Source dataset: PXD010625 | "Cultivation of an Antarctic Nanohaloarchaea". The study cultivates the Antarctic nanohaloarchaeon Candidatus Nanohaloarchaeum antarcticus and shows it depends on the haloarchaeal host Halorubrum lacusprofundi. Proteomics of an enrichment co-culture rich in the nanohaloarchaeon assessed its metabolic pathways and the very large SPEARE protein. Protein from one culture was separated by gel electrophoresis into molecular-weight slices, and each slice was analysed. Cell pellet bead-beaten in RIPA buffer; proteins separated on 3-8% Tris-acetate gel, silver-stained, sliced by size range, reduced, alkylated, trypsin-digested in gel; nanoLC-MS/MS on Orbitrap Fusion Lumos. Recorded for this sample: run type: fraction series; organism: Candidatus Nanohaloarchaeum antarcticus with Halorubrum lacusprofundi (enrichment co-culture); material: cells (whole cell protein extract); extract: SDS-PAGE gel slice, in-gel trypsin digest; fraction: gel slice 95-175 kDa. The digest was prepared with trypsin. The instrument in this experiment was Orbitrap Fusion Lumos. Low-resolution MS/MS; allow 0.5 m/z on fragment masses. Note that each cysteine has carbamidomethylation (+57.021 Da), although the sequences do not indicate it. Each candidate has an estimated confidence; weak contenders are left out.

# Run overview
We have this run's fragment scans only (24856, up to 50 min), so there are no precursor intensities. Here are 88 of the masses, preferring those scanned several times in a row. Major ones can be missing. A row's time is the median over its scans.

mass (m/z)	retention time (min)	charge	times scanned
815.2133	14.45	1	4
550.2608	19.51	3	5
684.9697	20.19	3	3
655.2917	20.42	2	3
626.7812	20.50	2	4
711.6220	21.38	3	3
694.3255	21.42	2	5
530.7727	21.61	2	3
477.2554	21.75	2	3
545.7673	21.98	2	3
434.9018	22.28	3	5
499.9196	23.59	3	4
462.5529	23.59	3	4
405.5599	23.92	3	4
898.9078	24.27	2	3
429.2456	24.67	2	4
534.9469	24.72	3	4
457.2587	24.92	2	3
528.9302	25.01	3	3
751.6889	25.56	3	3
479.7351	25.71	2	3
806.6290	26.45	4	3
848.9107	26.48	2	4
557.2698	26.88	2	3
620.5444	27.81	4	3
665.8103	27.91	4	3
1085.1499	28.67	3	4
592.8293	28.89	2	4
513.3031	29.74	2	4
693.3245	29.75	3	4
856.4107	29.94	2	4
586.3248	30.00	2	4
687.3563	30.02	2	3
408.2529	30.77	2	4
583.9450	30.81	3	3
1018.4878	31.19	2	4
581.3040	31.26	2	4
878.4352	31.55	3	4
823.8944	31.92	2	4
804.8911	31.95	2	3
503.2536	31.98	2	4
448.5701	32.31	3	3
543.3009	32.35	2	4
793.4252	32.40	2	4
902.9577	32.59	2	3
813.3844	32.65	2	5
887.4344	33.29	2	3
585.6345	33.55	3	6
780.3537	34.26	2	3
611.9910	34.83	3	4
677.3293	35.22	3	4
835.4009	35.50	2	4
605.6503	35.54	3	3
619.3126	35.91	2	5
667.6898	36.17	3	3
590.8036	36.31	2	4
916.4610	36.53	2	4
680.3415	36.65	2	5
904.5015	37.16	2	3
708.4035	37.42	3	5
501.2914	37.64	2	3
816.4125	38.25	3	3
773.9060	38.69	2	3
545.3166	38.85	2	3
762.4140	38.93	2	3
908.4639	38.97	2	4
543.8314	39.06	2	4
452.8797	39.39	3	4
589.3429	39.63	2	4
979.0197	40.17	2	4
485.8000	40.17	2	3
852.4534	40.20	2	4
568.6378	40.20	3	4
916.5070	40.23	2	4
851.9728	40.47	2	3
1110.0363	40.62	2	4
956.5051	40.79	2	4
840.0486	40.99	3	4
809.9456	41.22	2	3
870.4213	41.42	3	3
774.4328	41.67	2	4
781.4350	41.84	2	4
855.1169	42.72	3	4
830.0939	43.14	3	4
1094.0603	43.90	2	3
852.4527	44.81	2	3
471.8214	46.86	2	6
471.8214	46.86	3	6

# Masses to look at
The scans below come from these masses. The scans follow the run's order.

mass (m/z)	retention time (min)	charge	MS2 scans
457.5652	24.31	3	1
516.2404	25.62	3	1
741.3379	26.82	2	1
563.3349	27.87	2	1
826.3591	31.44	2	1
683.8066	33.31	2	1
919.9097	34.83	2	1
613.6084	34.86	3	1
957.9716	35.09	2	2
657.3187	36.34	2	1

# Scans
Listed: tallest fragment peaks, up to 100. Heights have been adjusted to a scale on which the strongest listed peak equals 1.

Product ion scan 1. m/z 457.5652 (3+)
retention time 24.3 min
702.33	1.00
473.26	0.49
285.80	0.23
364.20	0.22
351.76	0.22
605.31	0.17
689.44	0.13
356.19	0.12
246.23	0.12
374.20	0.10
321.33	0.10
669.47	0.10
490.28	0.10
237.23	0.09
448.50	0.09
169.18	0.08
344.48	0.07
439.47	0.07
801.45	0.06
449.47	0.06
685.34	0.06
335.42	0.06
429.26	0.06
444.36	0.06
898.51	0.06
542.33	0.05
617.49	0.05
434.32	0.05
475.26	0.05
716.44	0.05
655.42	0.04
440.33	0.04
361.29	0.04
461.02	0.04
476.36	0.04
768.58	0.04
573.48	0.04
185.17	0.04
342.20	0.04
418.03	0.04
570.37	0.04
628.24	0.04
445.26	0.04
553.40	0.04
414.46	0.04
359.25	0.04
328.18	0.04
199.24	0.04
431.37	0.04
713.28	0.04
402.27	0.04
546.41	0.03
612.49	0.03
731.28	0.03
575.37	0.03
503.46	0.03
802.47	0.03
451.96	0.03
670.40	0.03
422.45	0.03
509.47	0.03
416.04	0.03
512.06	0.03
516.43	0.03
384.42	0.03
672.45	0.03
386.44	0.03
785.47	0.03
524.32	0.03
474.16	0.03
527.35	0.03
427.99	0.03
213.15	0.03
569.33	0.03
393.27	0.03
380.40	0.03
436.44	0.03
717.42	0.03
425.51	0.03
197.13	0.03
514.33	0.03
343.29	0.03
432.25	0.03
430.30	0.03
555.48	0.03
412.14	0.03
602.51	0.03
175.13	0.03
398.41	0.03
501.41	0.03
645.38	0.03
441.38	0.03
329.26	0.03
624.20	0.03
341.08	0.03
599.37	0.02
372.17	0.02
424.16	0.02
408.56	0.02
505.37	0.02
Peptide call: HVHVPVPDEDAR (prob. 99%)
Peak labels:
y1+: 175.13
y2+: 246.23
y3+: 361.29
y4+: 490.28
y5+: 605.31
y6+: 702.33
y6++: 351.76
y7+: 801.45
y8+: 898.51
b2+: 237.23
b3+: 374.20
b4+: 473.26
b5+: 570.37
b5++: 285.80
b6+: 669.47
b3-H2O+: 356.19
b4+ M+1: 474.16
b6+ M+1: 670.40
y7+ M+1: 802.47

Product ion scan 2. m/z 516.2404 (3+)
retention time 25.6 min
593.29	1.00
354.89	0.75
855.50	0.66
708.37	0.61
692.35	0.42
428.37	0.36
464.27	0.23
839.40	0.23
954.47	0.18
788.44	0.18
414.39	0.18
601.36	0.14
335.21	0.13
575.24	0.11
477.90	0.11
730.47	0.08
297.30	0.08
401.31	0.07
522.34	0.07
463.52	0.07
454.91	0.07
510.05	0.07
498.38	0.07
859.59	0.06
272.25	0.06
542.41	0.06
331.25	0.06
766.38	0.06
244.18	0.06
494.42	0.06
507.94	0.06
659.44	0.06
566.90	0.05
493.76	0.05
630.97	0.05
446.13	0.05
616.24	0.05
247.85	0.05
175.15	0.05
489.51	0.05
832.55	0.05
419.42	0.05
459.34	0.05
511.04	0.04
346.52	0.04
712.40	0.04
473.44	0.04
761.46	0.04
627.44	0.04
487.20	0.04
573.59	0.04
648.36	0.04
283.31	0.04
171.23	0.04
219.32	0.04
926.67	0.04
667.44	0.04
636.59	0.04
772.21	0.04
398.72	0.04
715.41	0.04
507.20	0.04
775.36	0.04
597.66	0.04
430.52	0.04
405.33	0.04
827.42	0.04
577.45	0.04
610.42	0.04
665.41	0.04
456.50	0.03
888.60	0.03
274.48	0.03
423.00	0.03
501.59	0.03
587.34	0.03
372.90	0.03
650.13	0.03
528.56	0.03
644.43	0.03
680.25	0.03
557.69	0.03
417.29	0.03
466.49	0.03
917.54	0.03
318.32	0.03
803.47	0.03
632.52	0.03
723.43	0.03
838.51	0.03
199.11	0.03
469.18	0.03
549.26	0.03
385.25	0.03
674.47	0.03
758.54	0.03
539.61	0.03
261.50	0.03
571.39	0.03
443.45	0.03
Peptide call: HREVADFVEECR (prob. 99%)
Peak labels:
y1+: 175.15
y2+: 335.21
y3+: 464.27
y4+: 593.29
y5+: 692.35
y6+: 839.40
y7+: 954.47
b4+: 522.34
b6+: 708.37
b6++: 354.89
b7+: 855.50
b7++: 428.37
y4-H2O+: 575.24
y7++ or b8++: 477.90

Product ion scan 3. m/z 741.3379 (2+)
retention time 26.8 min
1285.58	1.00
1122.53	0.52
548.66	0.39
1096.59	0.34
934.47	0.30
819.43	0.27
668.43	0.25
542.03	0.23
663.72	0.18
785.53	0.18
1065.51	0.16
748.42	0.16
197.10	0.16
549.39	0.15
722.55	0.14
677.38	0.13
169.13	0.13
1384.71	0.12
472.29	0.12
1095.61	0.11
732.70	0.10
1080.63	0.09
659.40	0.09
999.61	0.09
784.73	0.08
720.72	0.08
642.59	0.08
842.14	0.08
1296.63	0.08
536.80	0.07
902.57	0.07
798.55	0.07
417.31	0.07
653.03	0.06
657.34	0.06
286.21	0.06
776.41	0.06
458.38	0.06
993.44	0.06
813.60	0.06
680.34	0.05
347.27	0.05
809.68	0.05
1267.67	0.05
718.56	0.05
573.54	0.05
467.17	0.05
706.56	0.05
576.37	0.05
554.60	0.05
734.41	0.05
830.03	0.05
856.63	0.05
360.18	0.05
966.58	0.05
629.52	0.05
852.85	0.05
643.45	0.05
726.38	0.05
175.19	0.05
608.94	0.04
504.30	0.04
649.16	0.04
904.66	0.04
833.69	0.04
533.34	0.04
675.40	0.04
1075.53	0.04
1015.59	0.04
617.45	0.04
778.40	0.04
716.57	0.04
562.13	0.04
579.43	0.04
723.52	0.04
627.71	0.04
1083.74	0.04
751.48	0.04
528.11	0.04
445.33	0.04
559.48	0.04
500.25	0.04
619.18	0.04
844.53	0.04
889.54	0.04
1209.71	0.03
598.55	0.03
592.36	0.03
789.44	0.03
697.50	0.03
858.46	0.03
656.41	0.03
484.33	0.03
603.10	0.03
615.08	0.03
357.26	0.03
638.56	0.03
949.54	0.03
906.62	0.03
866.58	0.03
Peptide call: PVYGMDAATNDATR (prob. 99%)
Peak labels:
y1+: 175.19
y3+: 347.27
y5+: 576.37
y6+: 677.38
y7+: 748.42
y8+: 819.43
y9+: 934.47
y10+: 1065.51
y11+: 1122.53
y12+: 1285.58
y13+: 1384.71
b2+: 197.10
b3+: 360.18
b4+: 417.31
b7+: 734.41
y4-NH3+: 445.33
y6-H2O+: 659.40
y12-H2O+: 1267.67
a2+: 169.13
prec-H2O++: 732.70

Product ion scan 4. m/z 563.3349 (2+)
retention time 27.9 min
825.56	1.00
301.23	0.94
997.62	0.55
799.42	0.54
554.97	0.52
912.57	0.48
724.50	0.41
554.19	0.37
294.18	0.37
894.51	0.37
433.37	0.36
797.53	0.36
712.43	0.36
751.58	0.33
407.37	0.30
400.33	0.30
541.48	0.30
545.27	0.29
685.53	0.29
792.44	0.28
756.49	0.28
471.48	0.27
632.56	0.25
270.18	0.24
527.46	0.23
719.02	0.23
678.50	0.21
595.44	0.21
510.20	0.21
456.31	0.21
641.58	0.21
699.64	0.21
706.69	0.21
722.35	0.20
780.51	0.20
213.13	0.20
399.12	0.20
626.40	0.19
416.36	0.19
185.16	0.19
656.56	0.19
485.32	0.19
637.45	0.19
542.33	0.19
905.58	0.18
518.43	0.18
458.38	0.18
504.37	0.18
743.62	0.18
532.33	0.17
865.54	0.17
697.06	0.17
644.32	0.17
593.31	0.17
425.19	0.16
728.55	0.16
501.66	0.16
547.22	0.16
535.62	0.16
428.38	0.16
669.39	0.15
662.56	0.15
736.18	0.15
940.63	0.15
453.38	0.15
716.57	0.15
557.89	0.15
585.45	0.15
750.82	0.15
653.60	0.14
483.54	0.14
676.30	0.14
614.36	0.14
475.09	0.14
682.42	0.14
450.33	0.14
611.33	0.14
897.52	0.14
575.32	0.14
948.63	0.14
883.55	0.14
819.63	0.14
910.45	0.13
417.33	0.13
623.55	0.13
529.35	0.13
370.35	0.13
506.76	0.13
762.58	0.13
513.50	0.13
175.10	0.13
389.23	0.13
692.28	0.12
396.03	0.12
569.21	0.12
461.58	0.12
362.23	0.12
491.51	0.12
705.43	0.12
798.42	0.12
Peptide call: KGALDVAGLPGK (prob. 99%)
Peak labels:
y3+: 301.23
y7+: 641.58
y8+: 756.49
y10+: 940.63
y11+: 997.62
b4+: 370.35
b5+: 485.32
b8+: 712.43
b9+: 825.56
b7-H2O+: 637.45
b10-NH3+: 905.58
prec-H2O++: 554.19

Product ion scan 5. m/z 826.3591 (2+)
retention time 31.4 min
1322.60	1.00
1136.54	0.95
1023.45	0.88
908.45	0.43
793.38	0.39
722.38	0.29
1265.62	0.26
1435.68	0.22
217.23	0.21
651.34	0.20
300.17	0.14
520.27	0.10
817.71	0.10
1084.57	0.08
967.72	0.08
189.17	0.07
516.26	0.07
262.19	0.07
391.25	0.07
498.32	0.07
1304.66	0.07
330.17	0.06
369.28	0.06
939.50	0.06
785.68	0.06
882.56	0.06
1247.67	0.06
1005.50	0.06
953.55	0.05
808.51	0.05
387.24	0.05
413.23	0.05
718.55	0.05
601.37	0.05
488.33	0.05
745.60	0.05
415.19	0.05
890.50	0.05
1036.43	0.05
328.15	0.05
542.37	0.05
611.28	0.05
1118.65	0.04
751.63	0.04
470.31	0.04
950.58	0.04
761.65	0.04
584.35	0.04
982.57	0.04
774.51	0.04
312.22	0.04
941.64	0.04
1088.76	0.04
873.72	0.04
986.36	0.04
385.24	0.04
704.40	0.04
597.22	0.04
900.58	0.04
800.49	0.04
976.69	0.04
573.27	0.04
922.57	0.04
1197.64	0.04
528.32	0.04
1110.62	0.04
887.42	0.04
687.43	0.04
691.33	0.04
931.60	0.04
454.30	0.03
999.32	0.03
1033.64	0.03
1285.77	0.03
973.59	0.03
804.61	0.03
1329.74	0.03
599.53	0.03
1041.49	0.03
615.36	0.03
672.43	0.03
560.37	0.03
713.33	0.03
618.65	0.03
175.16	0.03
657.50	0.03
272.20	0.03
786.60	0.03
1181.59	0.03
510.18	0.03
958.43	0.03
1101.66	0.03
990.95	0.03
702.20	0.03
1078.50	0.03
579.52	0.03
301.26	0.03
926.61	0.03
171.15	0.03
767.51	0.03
Peptide call: SELGELDDAAMEESR (prob. 99%)
Peak labels:
y1+: 175.16
y2+: 262.19
y3+: 391.25
y4+: 520.27
y5+: 651.34
y6+: 722.38
y7+: 793.38
y8+: 908.45
y9+: 1023.45
y10+: 1136.54
y11+: 1265.62
y12+: 1322.60
y13+: 1435.68
b2+: 217.23
b3+: 330.17
b4+: 387.24
b5+: 516.26
y6-H2O+: 704.40
y8-H2O+: 890.50
y9-H2O+: 1005.50
y12-H2O+: 1304.66
b3-H2O+: 312.22
b4-H2O+: 369.28
b5-H2O+: 498.32
b6-H2O+: 611.28
a2+: 189.17
a5+: 488.33
a6+: 601.37
prec-H2O++: 817.71

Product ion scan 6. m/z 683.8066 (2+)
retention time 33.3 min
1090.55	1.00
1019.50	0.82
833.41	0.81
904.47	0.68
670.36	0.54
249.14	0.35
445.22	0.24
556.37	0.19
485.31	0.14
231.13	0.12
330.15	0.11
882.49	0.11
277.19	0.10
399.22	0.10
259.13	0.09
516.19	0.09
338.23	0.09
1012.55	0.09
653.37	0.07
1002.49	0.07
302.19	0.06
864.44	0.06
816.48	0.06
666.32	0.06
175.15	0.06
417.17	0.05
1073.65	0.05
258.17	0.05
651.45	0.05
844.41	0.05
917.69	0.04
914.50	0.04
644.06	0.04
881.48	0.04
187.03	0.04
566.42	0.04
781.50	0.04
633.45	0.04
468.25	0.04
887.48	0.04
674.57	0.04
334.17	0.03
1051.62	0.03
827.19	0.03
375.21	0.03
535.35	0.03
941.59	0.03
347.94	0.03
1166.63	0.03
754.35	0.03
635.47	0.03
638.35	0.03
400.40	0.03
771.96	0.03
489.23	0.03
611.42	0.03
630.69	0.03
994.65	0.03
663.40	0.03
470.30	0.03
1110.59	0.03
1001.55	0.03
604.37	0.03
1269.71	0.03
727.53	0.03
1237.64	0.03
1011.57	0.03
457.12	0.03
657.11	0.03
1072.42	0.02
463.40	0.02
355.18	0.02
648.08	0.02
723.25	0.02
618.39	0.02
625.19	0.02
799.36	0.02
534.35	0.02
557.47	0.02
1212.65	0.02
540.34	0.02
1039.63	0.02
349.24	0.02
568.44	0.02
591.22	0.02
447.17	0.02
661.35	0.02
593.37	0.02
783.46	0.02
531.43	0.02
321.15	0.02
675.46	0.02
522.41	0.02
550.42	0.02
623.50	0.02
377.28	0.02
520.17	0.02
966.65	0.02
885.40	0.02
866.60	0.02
Peptide call: EFADAYNAFYR (prob. 99%)
Peak labels:
y1+: 175.15
y2+: 338.23
y3+: 485.31
y4+: 556.37
y5+: 670.36
y6+: 833.41
y7+: 904.47
y8+: 1019.50
y9+: 1090.55
y10+: 1237.64
b2+: 277.19
b5+: 534.35
b8+: 882.49
y3-NH3+: 468.25
y5-NH3+: 653.37
y7-NH3+: 887.48
y8-NH3+: 1002.49
b2-H2O+: 259.13
b3-H2O+: 330.15
b4-H2O+: 445.22
b5-H2O+: 516.19
b8-H2O+: 864.44
b9-NH3+: 1012.55
a2+: 249.14
y4+ M+1: 557.47

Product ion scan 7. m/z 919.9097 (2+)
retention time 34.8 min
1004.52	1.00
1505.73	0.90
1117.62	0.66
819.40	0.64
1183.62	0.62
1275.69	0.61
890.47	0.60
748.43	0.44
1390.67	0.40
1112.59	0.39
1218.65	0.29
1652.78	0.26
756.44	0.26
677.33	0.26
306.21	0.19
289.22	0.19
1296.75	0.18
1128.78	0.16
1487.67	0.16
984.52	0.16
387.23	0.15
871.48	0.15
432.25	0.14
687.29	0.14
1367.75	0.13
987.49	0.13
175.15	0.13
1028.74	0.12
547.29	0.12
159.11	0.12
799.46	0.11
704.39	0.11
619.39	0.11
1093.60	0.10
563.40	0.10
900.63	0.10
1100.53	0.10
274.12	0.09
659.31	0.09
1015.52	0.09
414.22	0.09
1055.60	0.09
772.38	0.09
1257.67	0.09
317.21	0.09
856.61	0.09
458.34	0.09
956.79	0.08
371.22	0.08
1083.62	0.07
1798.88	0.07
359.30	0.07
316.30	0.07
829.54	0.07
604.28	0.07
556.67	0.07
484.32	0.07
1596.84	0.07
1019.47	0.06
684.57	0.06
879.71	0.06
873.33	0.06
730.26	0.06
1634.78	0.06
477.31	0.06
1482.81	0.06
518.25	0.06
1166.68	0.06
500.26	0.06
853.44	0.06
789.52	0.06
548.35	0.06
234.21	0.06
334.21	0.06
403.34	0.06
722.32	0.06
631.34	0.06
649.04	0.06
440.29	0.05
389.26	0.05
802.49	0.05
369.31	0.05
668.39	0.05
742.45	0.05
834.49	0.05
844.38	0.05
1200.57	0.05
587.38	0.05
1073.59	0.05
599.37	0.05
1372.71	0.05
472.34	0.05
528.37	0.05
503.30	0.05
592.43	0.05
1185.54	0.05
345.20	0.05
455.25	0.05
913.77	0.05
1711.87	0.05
Peptide call: WFDDGTLNAAANCIDR (prob. 99%)
Peak labels:
y1+: 175.15
y3+: 403.34
y4+: 563.40
y5+: 677.33
y6+: 748.43
y7+: 819.40
y8+: 890.47
y9+: 1004.52
y10+: 1117.62
y11+: 1218.65
y12+: 1275.69
y13+: 1390.67
y14+: 1505.73
y15+: 1652.78
b2+: 334.21
b6+: 722.32
y5-H2O+: 659.31
y7-NH3+: 802.49
y9-NH3+: 987.49
y10-NH3+: 1100.53
y11-H2O+: 1200.57
y12-H2O+: 1257.67
y13-H2O+: 1372.71
y14-H2O+: 1487.67
y15-H2O+: 1634.78
b2-H2O+: 316.30
b2-NH3+: 317.21
b3-NH3+: 432.25
b5-NH3+: 604.28
b6-H2O+: 704.39
b10-H2O+: 1073.59
a2+: 306.21

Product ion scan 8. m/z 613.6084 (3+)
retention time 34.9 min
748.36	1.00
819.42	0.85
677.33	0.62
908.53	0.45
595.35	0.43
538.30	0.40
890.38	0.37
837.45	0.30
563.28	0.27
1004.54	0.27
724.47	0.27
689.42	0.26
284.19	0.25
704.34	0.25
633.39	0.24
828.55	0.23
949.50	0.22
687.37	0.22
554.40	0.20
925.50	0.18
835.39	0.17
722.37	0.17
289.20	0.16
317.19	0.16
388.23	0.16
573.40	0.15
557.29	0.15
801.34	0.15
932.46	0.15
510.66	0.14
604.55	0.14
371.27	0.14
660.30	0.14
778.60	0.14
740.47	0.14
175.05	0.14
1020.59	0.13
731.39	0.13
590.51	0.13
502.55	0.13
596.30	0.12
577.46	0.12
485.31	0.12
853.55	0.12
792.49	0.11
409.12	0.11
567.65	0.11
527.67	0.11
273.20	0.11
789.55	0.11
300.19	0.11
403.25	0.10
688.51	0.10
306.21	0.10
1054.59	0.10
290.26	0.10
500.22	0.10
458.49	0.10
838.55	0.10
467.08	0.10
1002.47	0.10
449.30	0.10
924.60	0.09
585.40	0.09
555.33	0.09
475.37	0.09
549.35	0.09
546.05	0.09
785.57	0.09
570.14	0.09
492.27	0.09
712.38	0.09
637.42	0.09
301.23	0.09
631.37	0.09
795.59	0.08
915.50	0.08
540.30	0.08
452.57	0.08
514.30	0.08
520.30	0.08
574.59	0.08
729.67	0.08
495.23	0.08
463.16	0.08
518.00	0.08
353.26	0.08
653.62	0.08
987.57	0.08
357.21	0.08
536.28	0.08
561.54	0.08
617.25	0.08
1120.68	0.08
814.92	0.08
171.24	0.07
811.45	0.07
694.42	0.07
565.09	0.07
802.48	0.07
The same neutral mass as scan 7, at another charge and at about the same time. The peaks in common include scan 7's y1+, y3+, y4+, y5+, y6+, y7+, y8+ and y9+.
Peptide call: WFDDGTLNAAANCIDR (prob. 99%)
Peak labels:
y1+: 175.05
y3+: 403.25
y4+: 563.28
y5+: 677.33
y6+: 748.36
y7+: 819.42
y8+: 890.38
y9+: 1004.54
b3+: 449.30
b6+: 722.37
b7+: 835.39
b8+: 949.50
b8++: 475.37
b9++: 510.66
y5-NH3+: 660.30
y6-NH3+: 731.39
y7-H2O+: 801.34
b6-H2O+: 704.34
b9-H2O+: 1002.47
a2+: 306.21
a4+: 536.28
y7-H2O+ M+1: 802.48

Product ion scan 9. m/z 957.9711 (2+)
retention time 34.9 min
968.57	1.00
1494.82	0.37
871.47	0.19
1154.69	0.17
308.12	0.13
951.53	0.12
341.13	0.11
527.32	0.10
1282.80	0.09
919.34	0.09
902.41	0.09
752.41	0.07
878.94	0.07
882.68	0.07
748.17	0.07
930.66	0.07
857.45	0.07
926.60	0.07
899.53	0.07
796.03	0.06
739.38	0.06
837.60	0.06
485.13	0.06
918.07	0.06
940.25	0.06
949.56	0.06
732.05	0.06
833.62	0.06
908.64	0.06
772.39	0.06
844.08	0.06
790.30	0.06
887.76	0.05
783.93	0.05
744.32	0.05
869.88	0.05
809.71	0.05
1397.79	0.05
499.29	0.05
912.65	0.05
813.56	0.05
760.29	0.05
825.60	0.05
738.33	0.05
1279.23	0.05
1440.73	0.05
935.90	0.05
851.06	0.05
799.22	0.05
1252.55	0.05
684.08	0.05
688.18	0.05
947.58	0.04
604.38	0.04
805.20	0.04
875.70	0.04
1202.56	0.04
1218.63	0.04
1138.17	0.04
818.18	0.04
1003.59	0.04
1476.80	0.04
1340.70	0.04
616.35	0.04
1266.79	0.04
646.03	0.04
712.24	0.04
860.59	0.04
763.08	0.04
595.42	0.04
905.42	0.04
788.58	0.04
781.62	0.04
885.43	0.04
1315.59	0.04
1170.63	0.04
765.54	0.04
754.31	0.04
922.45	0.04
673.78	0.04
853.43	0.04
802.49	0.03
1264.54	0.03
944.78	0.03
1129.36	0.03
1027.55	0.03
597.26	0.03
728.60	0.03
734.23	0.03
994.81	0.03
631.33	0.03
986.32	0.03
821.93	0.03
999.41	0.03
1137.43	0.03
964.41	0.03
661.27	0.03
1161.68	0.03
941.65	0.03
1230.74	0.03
Peptide call: SYGIPDQWPPAVTEQAR (prob. 99%)
Peak labels:
y5+: 604.38
y8+: 871.47
y9+: 968.57
y10+: 1154.69
y11+: 1282.80
y12+: 1397.79
y13+: 1494.82
b3+: 308.12
b8+: 947.58
y9-NH3+: 951.53
y13-H2O+: 1476.80
b7-NH3+: 744.32
b9-NH3+: 1027.55

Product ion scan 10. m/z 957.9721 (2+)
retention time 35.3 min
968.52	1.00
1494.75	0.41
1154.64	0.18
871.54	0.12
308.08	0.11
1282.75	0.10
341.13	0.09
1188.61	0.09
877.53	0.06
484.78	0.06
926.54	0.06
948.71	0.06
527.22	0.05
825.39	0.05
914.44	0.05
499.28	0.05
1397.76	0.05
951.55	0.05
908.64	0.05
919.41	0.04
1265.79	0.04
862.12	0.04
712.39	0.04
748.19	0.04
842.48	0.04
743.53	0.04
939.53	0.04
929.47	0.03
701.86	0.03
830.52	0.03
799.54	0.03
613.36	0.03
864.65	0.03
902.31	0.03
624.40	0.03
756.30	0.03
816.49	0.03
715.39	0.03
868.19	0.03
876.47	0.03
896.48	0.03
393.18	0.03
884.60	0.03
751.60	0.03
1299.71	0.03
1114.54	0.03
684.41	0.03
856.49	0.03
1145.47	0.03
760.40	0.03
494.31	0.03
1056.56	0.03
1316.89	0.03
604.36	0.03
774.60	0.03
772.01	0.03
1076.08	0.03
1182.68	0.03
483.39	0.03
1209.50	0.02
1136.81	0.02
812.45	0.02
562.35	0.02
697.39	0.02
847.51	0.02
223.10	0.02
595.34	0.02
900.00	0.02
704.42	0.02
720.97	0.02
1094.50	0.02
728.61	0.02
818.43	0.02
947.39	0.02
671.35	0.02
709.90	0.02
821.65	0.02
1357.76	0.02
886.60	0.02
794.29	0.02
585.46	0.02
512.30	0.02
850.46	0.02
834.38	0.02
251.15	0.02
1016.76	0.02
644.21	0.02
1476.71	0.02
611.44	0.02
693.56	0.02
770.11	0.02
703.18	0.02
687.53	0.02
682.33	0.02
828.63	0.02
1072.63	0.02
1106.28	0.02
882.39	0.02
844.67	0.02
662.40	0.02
Same precursor as scan 9 and at about the same time. The peaks in common include scan 9's b8+, y5+, y8+, y9+, y10+, y11+, y12+ and y13+.
Peptide call: SYGIPDQWPPAVTEQAR (prob. 99%)
Peak labels:
y5+: 604.36
y7+: 774.60
y8+: 871.54
y9+: 968.52
y10+: 1154.64
y11+: 1282.75
y12+: 1397.76
y13+: 1494.75
b2+: 251.15
b3+: 308.08
b8+: 947.39
y9-NH3+: 951.55
y13-H2O+: 1476.71
b8-H2O+: 929.47
a2+: 223.10
a4+: 393.18

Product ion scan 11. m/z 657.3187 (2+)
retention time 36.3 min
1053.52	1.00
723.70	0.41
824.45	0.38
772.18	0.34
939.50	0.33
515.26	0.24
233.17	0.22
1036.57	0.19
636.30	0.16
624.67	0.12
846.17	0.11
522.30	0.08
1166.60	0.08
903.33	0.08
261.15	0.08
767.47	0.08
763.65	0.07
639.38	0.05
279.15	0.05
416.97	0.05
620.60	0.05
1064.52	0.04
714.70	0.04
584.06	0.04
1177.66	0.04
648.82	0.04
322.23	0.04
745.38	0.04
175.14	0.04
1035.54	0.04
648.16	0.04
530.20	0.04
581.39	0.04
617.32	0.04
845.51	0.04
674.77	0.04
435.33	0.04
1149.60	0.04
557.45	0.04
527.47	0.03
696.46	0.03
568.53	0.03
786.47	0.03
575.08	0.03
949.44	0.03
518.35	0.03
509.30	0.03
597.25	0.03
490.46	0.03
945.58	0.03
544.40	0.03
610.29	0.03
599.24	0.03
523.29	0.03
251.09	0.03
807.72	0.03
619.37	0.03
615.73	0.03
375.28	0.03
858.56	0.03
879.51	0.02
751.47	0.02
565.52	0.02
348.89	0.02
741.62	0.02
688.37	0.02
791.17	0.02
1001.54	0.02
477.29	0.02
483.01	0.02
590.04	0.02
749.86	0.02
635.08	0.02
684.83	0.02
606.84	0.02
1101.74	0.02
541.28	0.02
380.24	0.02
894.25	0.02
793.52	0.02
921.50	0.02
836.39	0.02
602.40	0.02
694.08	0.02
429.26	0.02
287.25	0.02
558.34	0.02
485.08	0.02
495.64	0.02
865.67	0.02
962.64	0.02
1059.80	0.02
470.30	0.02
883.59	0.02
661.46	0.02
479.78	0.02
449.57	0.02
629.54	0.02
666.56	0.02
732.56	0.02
Peptide call: FLNDGMNSLFR (prob. 99%)
Peak labels:
y1+: 175.14
y2+: 322.23
y3+: 435.33
y4+: 522.30
y5+: 636.30
y6+: 767.47
y7+: 824.45
y8+: 939.50
y9+: 1053.52
y10+: 1166.60
b2+: 261.15
b3+: 375.28
b8+: 879.51
y5-NH3+: 619.37
y8-H2O+: 921.50
y9-H2O+: 1035.54
y9-NH3+: 1036.57
y10-NH3+: 1149.60
a2+: 233.17
y4+ M+1: 523.29

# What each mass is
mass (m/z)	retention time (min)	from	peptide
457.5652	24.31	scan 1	HVHVPVPDEDAR
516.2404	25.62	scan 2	HREVADFVEECR
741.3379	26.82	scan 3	PVYGMDAATNDATR
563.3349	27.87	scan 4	KGALDVAGLPGK
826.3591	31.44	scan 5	SELGELDDAAMEESR
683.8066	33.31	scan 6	EFADAYNAFYR
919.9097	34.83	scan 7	WFDDGTLNAAANCIDR
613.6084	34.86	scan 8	WFDDGTLNAAANCIDR
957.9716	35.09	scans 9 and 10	SYGIPDQWPPAVTEQAR
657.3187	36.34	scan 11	FLNDGMNSLFR